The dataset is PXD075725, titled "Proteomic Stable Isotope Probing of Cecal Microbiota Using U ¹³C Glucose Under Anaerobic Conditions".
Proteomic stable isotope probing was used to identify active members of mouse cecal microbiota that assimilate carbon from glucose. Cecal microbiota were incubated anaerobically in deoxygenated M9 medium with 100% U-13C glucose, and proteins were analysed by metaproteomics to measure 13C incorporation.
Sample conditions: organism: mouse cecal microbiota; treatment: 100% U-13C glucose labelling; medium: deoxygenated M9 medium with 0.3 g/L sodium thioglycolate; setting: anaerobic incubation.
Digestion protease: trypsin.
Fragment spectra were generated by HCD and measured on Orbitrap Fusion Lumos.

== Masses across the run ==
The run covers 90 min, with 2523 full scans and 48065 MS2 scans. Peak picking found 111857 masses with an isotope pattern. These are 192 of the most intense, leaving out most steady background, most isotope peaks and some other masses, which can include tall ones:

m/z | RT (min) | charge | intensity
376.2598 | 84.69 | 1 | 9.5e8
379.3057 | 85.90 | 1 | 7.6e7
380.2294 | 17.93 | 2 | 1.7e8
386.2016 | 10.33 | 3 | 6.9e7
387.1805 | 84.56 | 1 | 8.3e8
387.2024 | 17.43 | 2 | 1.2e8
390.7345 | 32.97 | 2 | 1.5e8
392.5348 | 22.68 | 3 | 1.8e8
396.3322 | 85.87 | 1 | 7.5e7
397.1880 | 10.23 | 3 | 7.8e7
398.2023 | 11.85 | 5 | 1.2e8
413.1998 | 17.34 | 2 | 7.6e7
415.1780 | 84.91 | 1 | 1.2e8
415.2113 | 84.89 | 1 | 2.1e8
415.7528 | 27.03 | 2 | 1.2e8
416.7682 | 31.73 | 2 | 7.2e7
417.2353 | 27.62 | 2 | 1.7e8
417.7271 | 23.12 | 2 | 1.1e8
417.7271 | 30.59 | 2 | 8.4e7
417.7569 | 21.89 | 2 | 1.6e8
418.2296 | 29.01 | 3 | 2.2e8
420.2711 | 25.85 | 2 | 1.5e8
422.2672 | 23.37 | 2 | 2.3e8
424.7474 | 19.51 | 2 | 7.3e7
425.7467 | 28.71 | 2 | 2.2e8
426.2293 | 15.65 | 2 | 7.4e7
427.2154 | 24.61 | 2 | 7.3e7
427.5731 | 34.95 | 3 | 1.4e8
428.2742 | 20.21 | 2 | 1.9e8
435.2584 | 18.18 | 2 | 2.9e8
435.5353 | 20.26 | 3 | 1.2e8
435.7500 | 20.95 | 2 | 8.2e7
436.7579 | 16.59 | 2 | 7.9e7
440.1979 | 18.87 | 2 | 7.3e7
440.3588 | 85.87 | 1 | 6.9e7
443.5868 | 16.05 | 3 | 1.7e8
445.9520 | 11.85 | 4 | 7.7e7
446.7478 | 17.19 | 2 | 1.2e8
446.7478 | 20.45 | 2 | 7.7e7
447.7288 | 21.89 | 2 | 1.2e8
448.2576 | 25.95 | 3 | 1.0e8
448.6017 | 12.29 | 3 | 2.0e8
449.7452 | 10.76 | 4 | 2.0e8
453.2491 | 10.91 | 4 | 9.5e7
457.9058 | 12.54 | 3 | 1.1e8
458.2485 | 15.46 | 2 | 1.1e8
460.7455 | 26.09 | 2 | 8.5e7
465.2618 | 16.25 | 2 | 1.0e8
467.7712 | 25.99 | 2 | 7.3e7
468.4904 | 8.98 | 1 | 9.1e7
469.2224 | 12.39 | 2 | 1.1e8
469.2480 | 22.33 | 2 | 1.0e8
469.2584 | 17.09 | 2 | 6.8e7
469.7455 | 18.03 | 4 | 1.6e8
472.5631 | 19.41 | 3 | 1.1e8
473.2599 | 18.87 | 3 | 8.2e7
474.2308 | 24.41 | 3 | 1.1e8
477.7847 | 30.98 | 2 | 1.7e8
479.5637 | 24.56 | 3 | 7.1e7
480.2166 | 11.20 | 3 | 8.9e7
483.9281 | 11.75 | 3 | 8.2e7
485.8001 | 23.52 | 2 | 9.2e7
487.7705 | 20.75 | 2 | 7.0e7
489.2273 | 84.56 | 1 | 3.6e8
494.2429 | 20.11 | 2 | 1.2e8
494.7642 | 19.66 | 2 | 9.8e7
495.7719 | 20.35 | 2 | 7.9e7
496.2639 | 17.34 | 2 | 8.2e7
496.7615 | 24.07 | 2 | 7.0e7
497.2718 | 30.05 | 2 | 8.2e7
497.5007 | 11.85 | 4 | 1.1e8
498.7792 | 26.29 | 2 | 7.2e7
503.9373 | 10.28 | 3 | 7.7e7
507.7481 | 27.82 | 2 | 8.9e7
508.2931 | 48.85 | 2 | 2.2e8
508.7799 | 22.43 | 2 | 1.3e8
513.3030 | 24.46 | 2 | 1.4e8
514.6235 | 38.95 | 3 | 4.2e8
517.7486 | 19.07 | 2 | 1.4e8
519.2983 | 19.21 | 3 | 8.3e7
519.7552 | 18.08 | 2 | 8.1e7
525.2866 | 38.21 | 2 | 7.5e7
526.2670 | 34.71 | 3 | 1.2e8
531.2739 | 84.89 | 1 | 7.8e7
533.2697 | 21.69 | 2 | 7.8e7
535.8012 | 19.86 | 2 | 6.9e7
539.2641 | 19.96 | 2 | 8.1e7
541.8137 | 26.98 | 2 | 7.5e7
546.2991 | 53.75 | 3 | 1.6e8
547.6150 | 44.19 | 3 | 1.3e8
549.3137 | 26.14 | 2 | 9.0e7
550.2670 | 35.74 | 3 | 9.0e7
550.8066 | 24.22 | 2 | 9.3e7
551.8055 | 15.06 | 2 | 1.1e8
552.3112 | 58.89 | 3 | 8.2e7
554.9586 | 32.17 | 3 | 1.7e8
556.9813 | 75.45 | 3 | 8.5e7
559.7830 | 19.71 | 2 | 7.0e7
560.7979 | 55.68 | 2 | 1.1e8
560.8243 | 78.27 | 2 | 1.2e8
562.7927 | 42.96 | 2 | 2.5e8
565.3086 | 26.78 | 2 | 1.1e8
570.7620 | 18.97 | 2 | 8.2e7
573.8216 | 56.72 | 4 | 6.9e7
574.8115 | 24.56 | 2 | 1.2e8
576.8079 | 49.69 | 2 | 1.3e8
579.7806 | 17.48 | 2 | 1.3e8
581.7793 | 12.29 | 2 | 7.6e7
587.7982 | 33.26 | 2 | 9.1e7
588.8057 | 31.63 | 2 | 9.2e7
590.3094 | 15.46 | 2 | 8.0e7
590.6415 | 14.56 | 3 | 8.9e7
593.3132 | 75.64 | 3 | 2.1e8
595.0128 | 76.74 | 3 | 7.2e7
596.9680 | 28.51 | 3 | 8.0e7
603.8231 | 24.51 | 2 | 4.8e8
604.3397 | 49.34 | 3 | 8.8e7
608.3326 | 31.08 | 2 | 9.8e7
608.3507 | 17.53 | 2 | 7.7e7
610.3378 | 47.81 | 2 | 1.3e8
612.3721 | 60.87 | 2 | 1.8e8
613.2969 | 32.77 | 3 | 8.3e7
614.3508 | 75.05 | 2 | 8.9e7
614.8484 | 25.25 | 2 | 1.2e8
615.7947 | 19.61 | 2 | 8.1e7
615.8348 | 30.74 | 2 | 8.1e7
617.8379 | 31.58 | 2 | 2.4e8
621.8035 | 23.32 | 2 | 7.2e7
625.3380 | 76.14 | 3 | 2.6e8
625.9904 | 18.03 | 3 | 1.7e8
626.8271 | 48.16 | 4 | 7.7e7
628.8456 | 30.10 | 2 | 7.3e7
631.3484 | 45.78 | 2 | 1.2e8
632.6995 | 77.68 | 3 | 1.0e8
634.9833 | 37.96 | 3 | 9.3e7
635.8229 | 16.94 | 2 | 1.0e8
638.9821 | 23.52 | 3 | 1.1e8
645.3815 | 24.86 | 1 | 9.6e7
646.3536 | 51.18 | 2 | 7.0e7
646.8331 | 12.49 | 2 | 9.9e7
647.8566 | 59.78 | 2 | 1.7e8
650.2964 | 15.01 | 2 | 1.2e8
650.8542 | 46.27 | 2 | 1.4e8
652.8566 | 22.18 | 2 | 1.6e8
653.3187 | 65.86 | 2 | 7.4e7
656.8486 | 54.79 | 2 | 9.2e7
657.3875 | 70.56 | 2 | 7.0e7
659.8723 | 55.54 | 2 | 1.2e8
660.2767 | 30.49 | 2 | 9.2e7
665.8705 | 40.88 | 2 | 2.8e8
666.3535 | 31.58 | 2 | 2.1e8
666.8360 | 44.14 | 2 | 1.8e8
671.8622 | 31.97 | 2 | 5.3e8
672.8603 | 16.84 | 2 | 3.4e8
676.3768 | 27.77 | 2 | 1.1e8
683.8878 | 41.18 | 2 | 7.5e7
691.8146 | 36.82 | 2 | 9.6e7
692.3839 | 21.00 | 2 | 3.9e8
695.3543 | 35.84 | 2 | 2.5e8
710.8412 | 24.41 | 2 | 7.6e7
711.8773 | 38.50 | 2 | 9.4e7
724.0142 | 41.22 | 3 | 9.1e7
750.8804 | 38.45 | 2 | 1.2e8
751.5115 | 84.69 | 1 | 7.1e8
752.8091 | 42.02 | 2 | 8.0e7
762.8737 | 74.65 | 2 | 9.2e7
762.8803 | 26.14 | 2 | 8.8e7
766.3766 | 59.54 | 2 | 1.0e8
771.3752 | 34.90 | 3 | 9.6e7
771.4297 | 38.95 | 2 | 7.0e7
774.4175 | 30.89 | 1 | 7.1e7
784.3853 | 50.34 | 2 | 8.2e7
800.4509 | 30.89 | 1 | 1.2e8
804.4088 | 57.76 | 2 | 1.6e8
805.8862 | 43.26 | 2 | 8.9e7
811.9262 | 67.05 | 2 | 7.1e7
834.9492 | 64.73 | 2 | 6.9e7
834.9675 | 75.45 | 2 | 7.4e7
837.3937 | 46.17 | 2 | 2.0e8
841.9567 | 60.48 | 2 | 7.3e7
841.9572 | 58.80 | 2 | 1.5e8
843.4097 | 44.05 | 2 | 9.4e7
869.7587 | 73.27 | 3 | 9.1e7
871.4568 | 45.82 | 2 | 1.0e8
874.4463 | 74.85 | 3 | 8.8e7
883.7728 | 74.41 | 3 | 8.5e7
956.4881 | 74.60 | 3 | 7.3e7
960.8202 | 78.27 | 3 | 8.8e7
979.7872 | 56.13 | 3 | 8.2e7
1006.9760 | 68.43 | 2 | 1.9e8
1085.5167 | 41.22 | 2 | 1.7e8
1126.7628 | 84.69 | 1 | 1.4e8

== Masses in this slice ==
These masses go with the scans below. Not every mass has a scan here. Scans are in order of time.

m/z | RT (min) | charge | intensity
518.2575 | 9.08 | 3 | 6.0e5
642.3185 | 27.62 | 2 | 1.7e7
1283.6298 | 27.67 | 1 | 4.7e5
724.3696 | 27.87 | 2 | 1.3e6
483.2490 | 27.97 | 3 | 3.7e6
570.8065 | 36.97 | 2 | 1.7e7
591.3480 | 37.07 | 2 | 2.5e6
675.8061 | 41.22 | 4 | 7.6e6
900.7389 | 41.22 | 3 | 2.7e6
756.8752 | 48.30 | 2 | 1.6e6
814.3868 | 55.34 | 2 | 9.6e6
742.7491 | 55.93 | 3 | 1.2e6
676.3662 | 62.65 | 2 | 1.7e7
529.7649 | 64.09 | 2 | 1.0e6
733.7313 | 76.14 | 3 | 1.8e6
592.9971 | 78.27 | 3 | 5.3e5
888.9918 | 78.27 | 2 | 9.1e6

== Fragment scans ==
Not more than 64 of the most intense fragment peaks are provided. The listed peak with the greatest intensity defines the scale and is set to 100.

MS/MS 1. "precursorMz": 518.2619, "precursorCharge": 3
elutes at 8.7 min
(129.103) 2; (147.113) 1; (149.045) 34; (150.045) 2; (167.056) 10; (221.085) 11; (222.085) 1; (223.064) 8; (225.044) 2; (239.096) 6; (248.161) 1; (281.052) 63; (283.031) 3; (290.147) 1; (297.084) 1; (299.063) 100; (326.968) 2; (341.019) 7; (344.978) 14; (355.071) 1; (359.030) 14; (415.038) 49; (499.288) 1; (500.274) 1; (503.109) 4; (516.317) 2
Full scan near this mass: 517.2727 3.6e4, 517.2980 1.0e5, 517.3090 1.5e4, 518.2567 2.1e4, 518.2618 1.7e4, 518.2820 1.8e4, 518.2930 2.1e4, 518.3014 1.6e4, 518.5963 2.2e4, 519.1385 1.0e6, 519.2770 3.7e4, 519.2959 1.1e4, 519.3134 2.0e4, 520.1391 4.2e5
Best candidate: no confident match

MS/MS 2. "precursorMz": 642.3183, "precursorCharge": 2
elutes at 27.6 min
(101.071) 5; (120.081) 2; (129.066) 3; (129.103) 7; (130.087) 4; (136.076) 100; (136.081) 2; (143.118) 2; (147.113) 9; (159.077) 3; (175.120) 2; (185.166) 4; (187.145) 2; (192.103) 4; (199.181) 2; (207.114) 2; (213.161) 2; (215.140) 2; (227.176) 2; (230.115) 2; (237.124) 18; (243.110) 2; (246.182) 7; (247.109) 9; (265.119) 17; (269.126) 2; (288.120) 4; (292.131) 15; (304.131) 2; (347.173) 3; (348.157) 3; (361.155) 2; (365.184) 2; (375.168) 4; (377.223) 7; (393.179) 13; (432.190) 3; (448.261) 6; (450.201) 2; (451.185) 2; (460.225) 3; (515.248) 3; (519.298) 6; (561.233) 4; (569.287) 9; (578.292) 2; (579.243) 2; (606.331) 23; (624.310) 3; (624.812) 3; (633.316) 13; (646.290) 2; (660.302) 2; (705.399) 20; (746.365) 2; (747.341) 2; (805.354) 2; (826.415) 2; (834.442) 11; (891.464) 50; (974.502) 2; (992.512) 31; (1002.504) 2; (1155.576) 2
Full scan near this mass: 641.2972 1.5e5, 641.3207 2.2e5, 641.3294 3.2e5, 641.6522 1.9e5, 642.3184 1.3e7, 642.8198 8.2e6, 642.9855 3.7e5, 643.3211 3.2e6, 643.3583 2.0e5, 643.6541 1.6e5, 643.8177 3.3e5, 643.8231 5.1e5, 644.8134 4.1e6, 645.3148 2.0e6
Best candidate: GAYTGEVSAAMVK
Confidence: 0.99
Ion assignments: 101.071 -> a2, 129.066 -> b2, 129.103 -> y1-H2O, 130.087 -> y1-NH3, 136.076 -> Y immonium, 147.113 -> y1, 159.077 -> int TG, 230.115 -> int SAA, 237.124 -> int YT-CO, 246.182 -> y2, 247.109 -> int YT-H2O, 265.119 -> int YT, 288.120 -> int TGE, 292.131 -> b3, 361.155 -> int SAAM, 365.184 -> a4, 375.168 -> b4-H2O, 377.223 -> y3, 393.179 -> b4, 432.190 -> b5-H2O, 448.261 -> y4, 450.201 -> b5, 451.185 -> int YTGE, 519.298 -> y5, 561.233 -> b6-H2O, 569.287 -> y11-H2O²⁺, 578.292 -> y11²⁺, 579.243 -> b6, 606.331 -> y6, 633.316 -> precursor-H2O²⁺, 660.302 -> b7-H2O, 705.399 -> y7, 834.442 -> y8, 891.464 -> y9, 974.502 -> y10-H2O, 992.512 -> y10, 1155.576 -> y11

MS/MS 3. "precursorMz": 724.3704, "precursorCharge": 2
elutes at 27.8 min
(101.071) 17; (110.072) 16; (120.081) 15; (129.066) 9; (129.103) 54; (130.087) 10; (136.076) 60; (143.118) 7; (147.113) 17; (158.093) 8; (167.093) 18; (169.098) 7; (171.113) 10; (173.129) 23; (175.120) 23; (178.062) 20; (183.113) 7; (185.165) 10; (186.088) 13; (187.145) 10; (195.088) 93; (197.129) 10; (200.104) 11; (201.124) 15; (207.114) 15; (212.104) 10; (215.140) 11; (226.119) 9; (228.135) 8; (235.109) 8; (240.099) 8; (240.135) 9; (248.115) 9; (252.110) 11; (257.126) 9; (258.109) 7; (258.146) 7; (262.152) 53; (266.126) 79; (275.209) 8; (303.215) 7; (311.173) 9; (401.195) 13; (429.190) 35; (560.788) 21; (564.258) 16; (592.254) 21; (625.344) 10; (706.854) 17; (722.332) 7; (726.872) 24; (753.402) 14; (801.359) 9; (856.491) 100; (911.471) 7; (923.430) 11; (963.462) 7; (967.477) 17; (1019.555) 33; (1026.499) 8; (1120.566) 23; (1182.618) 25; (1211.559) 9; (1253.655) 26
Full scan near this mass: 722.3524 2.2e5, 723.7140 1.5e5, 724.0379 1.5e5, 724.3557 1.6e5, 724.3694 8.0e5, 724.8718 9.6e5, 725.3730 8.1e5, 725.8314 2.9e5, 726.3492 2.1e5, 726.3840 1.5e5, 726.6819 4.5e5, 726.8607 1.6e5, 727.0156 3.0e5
Best candidate: GHAYYPIVVADSR
Confidence: 0.99
Ion assignments: 110.072 -> H immonium, 136.076 -> Y immonium, 143.118 -> int VA-CO, 158.093 -> y1-NH3, 167.093 -> a2, 171.113 -> int VA, 175.120 -> y1, 195.088 -> b2, 207.114 -> int AY-CO, 235.109 -> int AY, 248.115 -> b3-H2O, 262.152 -> y2, 266.126 -> b3, 401.195 -> a4, 429.190 -> b4, 564.258 -> a5, 592.254 -> b5, 856.491 -> y8, 1019.555 -> y9, 1182.618 -> y10, 1253.655 -> y11

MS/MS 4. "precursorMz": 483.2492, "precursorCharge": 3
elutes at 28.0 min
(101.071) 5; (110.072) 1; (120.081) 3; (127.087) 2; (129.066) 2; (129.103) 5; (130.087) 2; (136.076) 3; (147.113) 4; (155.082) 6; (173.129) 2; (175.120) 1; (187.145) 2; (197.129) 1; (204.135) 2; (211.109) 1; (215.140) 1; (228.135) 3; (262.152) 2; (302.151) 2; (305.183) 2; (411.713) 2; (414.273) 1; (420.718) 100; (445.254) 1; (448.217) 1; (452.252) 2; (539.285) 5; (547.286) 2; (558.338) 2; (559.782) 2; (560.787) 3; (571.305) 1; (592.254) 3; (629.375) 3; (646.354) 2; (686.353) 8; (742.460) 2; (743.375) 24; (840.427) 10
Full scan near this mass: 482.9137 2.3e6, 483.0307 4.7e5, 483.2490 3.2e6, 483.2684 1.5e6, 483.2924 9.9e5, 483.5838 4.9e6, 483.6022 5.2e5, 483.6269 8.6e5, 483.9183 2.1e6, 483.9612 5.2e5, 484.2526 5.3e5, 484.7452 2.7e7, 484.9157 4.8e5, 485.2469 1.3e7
The same neutral mass as scan 3, at another charge and at about the same time. Recurring here: scan 3's b5, y1 and y2.
Best candidate: GHAYYPIVVADSR
Confidence: 0.90
Ion assignments: 110.072 -> H immonium, 136.076 -> Y immonium, 175.120 -> y1, 262.152 -> y2, 448.217 -> y4, 547.286 -> y5, 592.254 -> b5, 646.354 -> y6

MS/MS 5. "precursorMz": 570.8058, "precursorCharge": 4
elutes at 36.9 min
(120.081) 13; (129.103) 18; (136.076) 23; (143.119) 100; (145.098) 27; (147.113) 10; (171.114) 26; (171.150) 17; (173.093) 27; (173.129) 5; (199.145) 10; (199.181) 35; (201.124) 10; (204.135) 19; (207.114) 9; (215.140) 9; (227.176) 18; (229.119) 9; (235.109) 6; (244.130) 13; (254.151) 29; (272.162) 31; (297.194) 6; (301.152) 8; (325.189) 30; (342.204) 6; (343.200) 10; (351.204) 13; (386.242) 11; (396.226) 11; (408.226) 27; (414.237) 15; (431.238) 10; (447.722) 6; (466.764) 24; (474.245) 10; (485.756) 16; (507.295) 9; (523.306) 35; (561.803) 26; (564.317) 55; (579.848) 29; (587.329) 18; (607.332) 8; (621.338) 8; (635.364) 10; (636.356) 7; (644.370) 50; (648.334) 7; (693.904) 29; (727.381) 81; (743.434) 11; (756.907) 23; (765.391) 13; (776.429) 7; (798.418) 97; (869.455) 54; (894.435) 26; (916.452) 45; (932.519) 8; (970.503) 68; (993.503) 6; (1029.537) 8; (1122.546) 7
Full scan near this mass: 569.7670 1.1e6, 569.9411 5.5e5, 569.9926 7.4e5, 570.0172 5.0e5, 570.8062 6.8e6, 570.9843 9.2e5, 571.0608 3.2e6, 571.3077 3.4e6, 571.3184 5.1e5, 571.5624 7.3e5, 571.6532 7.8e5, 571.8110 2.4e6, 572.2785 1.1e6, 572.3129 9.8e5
Best candidate: VALGNYFTGPGSIARSWRTAR
Confidence: 0.40
Ion assignments: 120.081 -> F immonium, 136.076 -> Y immonium, 143.119 -> a2, 171.114 -> b2, 254.151 -> int SIA-H2O, 272.162 -> int SIA, 466.764 -> y7²⁺, 765.391 -> b7, 932.519 -> y7, 970.503 -> y17²⁺

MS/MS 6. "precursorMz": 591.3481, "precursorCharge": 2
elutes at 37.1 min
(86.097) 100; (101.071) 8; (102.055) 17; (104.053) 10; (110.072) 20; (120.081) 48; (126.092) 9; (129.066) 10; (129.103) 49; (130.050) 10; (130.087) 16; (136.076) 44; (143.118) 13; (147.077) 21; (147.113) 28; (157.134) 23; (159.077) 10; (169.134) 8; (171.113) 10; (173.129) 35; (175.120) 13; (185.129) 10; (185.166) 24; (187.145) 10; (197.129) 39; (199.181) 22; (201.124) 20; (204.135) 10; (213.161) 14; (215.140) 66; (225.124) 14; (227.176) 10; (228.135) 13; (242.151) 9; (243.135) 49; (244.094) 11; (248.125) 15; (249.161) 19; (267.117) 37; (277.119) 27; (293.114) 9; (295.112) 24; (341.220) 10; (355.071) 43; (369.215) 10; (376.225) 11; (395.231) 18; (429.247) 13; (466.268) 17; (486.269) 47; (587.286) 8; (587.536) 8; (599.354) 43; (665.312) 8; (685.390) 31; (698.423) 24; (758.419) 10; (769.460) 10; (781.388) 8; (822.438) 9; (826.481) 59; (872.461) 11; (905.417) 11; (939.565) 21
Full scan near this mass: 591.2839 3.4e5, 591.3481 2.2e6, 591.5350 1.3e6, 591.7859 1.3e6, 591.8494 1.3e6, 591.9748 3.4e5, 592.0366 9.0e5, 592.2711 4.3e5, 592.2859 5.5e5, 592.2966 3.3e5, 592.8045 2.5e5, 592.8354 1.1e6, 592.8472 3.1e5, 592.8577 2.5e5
Best candidate: ELIGAVIGPQGK
Confidence: 0.99
Ion assignments: 86.097 -> L/I immonium, 101.071 -> Q immonium, 102.055 -> a1, 129.103 -> y1-H2O, 130.087 -> y1-NH3, 147.113 -> y1, 204.135 -> y2, 215.140 -> a2, 225.124 -> b2-H2O, 228.135 -> int GAV, 242.151 -> int IGA, 243.135 -> b2, 341.220 -> int IGAV, 395.231 -> b4-H2O, 429.247 -> y4, 466.268 -> b5-H2O, 486.269 -> y5, 599.354 -> y6, 698.423 -> y7, 769.460 -> y8, 826.481 -> y9, 939.565 -> y10

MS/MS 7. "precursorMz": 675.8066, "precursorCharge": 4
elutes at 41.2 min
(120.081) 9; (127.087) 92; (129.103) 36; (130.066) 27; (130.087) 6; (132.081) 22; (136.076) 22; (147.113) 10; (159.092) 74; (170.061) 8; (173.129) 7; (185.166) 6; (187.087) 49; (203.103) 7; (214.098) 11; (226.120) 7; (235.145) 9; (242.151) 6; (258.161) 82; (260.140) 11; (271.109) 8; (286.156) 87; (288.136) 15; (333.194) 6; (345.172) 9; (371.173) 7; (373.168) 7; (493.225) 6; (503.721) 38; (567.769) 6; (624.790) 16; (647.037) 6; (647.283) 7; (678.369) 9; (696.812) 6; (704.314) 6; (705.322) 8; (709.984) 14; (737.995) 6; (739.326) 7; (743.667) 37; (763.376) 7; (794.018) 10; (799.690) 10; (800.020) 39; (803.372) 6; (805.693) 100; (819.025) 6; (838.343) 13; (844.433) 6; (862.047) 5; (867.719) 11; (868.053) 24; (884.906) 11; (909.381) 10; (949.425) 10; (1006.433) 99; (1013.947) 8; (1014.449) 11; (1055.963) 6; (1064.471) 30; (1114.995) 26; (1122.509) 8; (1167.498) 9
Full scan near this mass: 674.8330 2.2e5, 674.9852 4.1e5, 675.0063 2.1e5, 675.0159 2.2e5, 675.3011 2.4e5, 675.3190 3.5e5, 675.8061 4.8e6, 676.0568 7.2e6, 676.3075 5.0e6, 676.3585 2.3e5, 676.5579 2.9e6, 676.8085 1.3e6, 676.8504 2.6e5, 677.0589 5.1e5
Best candidate: VWWTTEEYKNDNKPASEEC(cam)WK
Confidence: 0.99
Ion assignments: 129.103 -> y1-H2O, 130.087 -> y1-NH3, 136.076 -> Y immonium, 147.113 -> y1, 159.092 -> W immonium, 203.103 -> int TT, 258.161 -> a2, 260.140 -> int WT-CO, 286.156 -> b2, 288.136 -> int WT, 333.194 -> y2, 345.172 -> int WW-CO, 373.168 -> int WW, 493.225 -> y3, 503.721 -> y8²⁺, 567.769 -> y9²⁺, 624.790 -> y10²⁺, 709.984 -> y17³⁺, 739.326 -> y12²⁺, 743.667 -> y18³⁺, 803.372 -> b6, 805.693 -> y19³⁺, 838.343 -> y6, 867.719 -> y20³⁺, 868.053 -> y20³⁺ M+1, 884.906 -> y14²⁺, 909.381 -> y7, 949.425 -> y15²⁺, 1006.433 -> y8, 1013.947 -> y16²⁺, 1014.449 -> y16²⁺ M+1, 1055.963 -> y17-NH3²⁺, 1064.471 -> y17²⁺, 1114.995 -> y18²⁺

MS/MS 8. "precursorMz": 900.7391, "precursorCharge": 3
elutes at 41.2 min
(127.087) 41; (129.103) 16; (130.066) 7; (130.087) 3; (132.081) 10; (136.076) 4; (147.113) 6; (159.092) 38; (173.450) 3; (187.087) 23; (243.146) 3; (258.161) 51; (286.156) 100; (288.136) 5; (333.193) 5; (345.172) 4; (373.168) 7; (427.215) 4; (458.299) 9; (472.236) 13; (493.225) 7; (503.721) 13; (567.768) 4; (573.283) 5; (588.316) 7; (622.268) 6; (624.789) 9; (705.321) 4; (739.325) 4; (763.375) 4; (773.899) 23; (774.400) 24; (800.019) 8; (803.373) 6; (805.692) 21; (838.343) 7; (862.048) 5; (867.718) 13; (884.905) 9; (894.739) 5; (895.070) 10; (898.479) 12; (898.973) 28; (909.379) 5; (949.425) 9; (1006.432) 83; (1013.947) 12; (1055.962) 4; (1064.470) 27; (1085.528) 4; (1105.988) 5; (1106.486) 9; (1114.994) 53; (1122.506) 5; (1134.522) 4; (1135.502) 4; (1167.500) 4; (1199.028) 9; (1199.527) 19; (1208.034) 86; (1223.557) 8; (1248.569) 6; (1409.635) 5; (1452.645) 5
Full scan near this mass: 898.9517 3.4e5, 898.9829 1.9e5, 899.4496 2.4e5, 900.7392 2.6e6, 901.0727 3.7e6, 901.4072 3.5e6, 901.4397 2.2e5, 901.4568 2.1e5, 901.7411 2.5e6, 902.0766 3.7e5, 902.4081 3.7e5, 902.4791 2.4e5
The same neutral mass as scan 7, at another charge and at about the same time. Shared peaks include that scan's y12²⁺, y14²⁺, y15²⁺, y16²⁺, y17²⁺, y18²⁺, y19³⁺ and y20³⁺.
Best candidate: VWWTTEEYKNDNKPASEEC(cam)WK
Confidence: 0.99
Ion assignments: 129.103 -> y1-H2O, 130.087 -> y1-NH3, 136.076 -> Y immonium, 147.113 -> y1, 159.092 -> W immonium, 243.146 -> int KN, 258.161 -> a2, 286.156 -> b2, 288.136 -> int WT, 333.193 -> y2, 345.172 -> int WW-CO, 373.168 -> int WW, 472.236 -> b3, 493.225 -> y3, 503.721 -> y8²⁺, 567.768 -> y9²⁺, 573.283 -> b4, 622.268 -> y4, 624.789 -> y10²⁺, 739.325 -> y12²⁺, 803.373 -> b6, 805.692 -> y19³⁺, 838.343 -> y6, 867.718 -> y20³⁺, 884.905 -> y14²⁺, 894.739 -> precursor-H2O³⁺, 895.070 -> precursor-NH3³⁺, 909.379 -> y7, 949.425 -> y15²⁺, 1006.432 -> y8, 1013.947 -> y16²⁺, 1055.962 -> y17-NH3²⁺, 1064.470 -> y17²⁺, 1105.988 -> y18-H2O²⁺, 1106.486 -> y18-NH3²⁺, 1114.994 -> y18²⁺, 1134.522 -> y9, 1199.028 -> y19-H2O²⁺, 1199.527 -> y19-NH3²⁺, 1208.034 -> y19²⁺, 1248.569 -> y10, 1452.645 -> b11

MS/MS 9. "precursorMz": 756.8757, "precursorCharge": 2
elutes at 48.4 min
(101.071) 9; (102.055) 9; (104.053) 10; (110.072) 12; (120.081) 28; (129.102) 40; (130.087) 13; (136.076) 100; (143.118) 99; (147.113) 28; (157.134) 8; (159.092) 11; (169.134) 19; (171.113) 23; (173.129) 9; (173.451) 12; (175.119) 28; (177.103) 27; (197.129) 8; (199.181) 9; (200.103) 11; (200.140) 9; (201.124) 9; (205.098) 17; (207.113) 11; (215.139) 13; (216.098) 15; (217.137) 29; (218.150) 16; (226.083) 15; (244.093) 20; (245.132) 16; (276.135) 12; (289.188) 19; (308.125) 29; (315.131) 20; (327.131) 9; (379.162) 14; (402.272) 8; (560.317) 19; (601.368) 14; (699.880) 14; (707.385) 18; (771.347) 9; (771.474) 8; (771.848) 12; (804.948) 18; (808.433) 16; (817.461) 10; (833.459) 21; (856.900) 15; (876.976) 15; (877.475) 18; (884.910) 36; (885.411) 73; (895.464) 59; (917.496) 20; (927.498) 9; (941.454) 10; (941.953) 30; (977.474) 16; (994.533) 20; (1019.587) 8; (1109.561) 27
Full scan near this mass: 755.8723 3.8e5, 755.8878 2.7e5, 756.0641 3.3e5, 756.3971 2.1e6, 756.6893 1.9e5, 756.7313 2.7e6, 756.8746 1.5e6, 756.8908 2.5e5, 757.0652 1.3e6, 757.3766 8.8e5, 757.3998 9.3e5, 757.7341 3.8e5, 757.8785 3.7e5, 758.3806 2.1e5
Best candidate: GFAQDVSTFGTQVR
Confidence: 0.99
Ion assignments: 101.071 -> Q immonium, 120.081 -> F immonium, 175.119 -> y1, 177.103 -> a2, 205.098 -> b2, 276.135 -> b3, 315.131 -> int AQD, 560.317 -> y5, 707.385 -> y6, 808.433 -> y7, 895.464 -> y8, 994.533 -> y9, 1109.561 -> y10

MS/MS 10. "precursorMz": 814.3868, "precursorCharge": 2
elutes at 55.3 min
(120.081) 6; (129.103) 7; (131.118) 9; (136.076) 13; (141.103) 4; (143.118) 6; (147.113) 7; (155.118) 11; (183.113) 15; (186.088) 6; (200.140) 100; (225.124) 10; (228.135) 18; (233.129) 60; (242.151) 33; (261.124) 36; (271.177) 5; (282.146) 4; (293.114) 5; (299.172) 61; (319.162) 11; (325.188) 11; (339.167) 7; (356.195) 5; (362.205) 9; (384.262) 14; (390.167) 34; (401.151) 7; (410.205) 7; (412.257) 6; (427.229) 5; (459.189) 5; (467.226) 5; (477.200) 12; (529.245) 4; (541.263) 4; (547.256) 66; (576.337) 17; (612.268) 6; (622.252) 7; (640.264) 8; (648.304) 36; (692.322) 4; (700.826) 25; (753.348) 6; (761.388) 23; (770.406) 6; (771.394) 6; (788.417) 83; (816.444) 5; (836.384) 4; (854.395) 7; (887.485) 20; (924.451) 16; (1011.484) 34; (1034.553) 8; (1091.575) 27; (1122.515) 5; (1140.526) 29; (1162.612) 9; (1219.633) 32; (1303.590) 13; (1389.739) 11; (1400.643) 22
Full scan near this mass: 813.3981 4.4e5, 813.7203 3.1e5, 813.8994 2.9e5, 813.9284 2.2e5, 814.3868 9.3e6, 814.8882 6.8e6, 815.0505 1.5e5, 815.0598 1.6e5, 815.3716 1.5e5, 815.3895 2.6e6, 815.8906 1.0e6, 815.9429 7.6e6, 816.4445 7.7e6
Best candidate: NLPYESYITPMGDK
Confidence: 0.99
Ion assignments: 129.103 -> y1-H2O, 136.076 -> Y immonium, 147.113 -> y1, 200.140 -> a2, 228.135 -> b2, 319.162 -> y3, 325.188 -> b3, 390.167 -> int PYE, 401.151 -> int PMGD, 477.200 -> int PYES, 529.245 -> y5-H2O, 547.256 -> y5, 640.264 -> int PYESY, 648.304 -> y6, 700.826 -> y12²⁺, 753.348 -> int PYESYI, 761.388 -> y7, 924.451 -> y8, 1011.484 -> y9, 1122.515 -> y10-H2O, 1140.526 -> y10, 1303.590 -> y11, 1400.643 -> y12

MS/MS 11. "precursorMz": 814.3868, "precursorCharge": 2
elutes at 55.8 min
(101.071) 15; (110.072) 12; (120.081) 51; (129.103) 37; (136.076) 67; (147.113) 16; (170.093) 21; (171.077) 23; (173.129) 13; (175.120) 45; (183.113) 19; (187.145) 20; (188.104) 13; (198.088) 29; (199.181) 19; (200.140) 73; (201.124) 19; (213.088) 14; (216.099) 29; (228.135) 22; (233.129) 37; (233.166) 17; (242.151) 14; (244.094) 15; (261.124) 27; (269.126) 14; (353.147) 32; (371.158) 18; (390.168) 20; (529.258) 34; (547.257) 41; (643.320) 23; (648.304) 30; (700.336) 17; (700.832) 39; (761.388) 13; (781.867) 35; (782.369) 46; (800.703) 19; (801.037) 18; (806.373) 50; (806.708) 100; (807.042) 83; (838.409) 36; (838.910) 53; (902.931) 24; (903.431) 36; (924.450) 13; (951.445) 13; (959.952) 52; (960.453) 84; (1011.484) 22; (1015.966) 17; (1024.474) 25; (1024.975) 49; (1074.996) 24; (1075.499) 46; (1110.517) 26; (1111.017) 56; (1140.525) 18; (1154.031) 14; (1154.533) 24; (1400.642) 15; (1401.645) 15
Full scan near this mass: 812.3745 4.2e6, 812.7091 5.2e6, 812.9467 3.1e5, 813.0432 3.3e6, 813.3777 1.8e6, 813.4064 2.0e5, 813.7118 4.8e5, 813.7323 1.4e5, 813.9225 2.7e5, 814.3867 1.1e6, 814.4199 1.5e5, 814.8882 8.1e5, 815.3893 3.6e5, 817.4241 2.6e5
The same precursor as scan 10 and at about the same time. Shared peaks include that scan's y5, y6, y7, y8, y9, y10, y12 and y12²⁺.
Best candidate: NLPYESYITPMGDK
Confidence: 0.99
Ion assignments: 129.103 -> y1-H2O, 136.076 -> Y immonium, 147.113 -> y1, 200.140 -> a2, 228.135 -> b2, 547.257 -> y5, 648.304 -> y6, 700.832 -> y12²⁺, 761.388 -> y7, 924.450 -> y8, 1011.484 -> y9, 1140.525 -> y10, 1400.642 -> y12, 1401.645 -> y12 M+1

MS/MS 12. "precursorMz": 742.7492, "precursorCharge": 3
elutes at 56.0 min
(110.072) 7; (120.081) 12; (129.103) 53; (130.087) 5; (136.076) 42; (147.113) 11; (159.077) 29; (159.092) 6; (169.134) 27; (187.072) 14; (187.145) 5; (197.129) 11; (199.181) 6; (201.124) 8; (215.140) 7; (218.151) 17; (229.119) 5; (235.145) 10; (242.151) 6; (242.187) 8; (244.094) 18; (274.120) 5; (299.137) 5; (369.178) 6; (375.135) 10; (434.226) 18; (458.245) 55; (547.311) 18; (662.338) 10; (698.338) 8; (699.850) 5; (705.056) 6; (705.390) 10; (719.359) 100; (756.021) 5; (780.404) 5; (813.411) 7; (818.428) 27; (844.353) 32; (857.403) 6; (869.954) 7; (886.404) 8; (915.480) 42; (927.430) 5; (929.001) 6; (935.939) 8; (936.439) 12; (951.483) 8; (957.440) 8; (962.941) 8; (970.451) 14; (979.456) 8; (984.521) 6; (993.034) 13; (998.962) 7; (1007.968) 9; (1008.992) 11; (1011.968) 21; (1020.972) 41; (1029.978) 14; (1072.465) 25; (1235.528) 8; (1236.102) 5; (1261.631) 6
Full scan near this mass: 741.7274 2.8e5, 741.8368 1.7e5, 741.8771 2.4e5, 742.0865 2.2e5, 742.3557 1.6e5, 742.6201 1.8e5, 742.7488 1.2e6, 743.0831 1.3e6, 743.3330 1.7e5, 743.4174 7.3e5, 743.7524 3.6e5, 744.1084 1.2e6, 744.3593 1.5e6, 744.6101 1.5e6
Best candidate: IKQDAEEAAAALEGVKLTIGAK
Confidence: 0.60
Ion assignments: 129.103 -> y1-H2O, 130.087 -> y1-NH3, 147.113 -> y1, 201.124 -> y2-NH3, 218.151 -> y2, 242.187 -> b2, 705.056 -> y21³⁺, 705.390 -> y21³⁺ M+1, 929.001 -> y19²⁺, 984.521 -> y20-NH3²⁺, 993.034 -> y20²⁺

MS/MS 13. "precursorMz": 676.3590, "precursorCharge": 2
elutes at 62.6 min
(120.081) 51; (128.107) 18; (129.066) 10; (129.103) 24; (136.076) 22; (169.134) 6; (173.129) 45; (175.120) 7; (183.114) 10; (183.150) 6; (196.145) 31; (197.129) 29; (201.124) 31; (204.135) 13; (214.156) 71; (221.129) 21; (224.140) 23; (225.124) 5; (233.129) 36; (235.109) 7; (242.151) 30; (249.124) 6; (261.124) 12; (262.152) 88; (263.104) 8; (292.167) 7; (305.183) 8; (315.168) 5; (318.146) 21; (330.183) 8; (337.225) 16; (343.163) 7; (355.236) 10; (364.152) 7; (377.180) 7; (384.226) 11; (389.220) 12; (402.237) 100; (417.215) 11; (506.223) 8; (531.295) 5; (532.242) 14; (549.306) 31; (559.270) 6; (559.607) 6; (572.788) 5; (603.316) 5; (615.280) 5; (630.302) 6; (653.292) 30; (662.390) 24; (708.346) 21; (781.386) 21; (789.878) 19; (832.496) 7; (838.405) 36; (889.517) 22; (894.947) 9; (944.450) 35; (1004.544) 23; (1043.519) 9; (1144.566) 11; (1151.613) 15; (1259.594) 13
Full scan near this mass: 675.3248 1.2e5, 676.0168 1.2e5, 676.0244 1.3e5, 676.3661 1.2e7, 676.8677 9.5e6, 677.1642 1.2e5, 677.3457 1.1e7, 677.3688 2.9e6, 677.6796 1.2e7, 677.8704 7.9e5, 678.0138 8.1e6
Best candidate: VTFDGGILFPTGK
Confidence: 0.90
Ion assignments: 120.081 -> F immonium, 129.103 -> y1-H2O, 173.129 -> a2, 183.114 -> b2-H2O, 201.124 -> b2, 204.135 -> y2, 305.183 -> y3, 330.183 -> b3-H2O, 343.163 -> int DGGI, 364.152 -> int TFD, 384.226 -> y4-H2O, 402.237 -> y4, 531.295 -> y5-H2O, 549.306 -> y5, 662.390 -> y6, 832.496 -> y8, 889.517 -> y9, 1004.544 -> y10, 1151.613 -> y11

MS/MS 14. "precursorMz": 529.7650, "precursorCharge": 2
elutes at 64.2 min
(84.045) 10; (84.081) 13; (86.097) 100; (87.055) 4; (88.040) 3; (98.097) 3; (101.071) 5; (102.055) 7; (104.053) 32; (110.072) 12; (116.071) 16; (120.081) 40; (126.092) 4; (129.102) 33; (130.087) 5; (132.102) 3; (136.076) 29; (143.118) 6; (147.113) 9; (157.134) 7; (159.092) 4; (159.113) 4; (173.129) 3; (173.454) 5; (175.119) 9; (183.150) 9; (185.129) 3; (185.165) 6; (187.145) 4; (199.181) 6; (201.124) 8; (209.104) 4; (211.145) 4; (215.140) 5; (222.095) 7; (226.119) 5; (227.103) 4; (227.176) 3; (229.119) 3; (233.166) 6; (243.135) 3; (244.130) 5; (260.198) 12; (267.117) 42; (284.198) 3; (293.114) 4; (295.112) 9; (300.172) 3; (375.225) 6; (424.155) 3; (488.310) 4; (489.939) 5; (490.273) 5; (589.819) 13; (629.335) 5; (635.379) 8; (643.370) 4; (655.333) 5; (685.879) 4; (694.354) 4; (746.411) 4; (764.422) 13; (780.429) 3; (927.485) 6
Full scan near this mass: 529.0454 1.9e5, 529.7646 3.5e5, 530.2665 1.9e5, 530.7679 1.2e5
Best candidate: MYEFLDKL
Confidence: 0.95
Ion assignments: 84.045 -> E-H2O immonium, 84.081 -> K-NH3 immonium, 86.097 -> L/I immonium, 88.040 -> D immonium, 102.055 -> E immonium, 104.053 -> M immonium, 120.081 -> F immonium, 132.102 -> y1, 136.076 -> Y immonium, 201.124 -> int LD-CO, 229.119 -> int LD, 244.130 -> int DK, 260.198 -> y2, 267.117 -> a2, 293.114 -> int YE, 295.112 -> b2, 375.225 -> y3, 424.155 -> b3, 488.310 -> y4, 635.379 -> y5, 746.411 -> y6-H2O, 764.422 -> y6, 927.485 -> y7

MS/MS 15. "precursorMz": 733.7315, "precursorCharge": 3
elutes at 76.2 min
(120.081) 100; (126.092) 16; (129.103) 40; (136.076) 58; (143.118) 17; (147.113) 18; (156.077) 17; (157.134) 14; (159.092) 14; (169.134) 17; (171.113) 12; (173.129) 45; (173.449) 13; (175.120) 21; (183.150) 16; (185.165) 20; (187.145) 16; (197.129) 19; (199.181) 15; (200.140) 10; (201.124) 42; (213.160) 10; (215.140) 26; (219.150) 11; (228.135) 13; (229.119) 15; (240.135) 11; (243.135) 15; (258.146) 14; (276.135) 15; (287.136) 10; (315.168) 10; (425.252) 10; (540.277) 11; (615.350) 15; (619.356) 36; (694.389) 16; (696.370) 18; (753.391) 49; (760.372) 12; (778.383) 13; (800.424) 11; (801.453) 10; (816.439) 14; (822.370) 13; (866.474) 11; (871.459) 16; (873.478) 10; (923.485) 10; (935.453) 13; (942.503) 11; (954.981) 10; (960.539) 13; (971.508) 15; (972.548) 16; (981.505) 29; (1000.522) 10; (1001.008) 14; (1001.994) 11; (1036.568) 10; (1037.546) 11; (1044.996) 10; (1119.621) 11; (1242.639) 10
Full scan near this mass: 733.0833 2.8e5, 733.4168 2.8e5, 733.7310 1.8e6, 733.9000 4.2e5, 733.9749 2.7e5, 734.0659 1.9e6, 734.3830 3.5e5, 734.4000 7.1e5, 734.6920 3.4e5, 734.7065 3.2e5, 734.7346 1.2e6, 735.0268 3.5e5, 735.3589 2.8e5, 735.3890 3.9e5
Best candidate: VKNITPYGVFVDLGGVDGLVH
Confidence: 0.99
Ion assignments: 120.081 -> F immonium, 136.076 -> Y immonium, 156.077 -> y1, 219.150 -> b4-H2O²⁺, 228.135 -> int LGG, 425.252 -> y4, 540.277 -> y5, 696.370 -> y7, 753.391 -> y8, 866.474 -> y9, 873.478 -> b8, 972.548 -> b9, 981.505 -> y10, 1119.621 -> b10

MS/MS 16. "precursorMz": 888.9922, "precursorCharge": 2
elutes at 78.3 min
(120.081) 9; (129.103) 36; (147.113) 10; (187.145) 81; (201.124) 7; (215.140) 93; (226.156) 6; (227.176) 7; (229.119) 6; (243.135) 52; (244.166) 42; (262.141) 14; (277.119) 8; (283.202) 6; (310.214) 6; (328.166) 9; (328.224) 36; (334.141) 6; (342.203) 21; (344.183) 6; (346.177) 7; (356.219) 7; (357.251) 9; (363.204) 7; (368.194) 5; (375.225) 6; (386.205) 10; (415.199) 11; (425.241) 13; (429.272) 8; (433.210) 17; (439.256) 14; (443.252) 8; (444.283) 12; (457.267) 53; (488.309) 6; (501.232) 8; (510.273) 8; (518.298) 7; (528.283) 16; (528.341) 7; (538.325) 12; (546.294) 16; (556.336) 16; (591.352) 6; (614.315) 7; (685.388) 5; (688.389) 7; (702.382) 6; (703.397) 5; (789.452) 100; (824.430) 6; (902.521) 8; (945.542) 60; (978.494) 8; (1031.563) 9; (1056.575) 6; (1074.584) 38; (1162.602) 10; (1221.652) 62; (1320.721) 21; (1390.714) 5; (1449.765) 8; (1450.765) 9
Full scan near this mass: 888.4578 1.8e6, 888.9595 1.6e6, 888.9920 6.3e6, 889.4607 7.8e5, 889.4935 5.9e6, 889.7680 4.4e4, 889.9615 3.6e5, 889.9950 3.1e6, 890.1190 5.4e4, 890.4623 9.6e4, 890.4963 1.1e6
Best candidate: TLLEVFEGVPTFSLPK
Confidence: 0.99
Ion assignments: 120.081 -> F immonium, 129.103 -> y1-H2O, 147.113 -> y1, 187.145 -> a2, 201.124 -> int SL, 215.140 -> b2, 226.156 -> y2-H2O, 227.176 -> int LL, 229.119 -> int EV, 243.135 -> int LE, 244.166 -> y2, 277.119 -> int FE, 310.214 -> b3-H2O, 328.166 -> int PTF-H2O, 328.224 -> b3, 334.141 -> int FEG, 342.203 -> int LEV, 346.177 -> int PTF, 356.219 -> int LLE, 357.251 -> y3, 429.272 -> a4, 433.210 -> int VFEG, 439.256 -> b4-H2O, 444.283 -> y4, 457.267 -> b4, 528.341 -> a5, 538.325 -> b5-H2O, 546.294 -> int PTFSL, 556.336 -> b5, 591.352 -> y5, 685.388 -> b6-H2O, 789.452 -> y7, 945.542 -> y9, 1056.575 -> y10-H2O, 1074.584 -> y10, 1221.652 -> y11, 1320.721 -> y12, 1449.765 -> y13, 1450.765 -> y13 M+1
Likely also present: GAKEDLMETIAELIDK [z=2] - 262.141 -> y2, 375.225 -> y3, 386.205 -> b4, 488.309 -> y4, 501.232 -> b5, 614.315 -> b6, 688.389 -> y6, 902.521 -> y8, 1031.563 -> y9, 1162.602 -> y10, 1390.714 -> y12

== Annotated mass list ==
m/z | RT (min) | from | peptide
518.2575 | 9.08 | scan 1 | no label
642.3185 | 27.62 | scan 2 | GAYTGEVSAAMVK
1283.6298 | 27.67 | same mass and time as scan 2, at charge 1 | GAYTGEVSAAMVK
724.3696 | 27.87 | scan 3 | GHAYYPIVVADSR
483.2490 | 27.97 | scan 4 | GHAYYPIVVADSR
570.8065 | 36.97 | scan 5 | VALGNYFTGPGSIARSWRTAR (only a guess)
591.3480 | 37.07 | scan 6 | ELIGAVIGPQGK
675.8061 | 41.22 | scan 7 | VWWTTEEYKNDNKPASEEC(cam)WK
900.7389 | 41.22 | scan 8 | VWWTTEEYKNDNKPASEEC(cam)WK
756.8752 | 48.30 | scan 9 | GFAQDVSTFGTQVR
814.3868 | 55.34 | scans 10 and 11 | NLPYESYITPMGDK
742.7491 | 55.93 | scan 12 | IKQDAEEAAAALEGVKLTIGAK (uncertain)
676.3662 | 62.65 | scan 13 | VTFDGGILFPTGK
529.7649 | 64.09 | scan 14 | MYEFLDKL
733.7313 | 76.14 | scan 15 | VKNITPYGVFVDLGGVDGLVH
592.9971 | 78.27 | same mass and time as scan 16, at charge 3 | TLLEVFEGVPTFSLPK
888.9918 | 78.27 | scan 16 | TLLEVFEGVPTFSLPK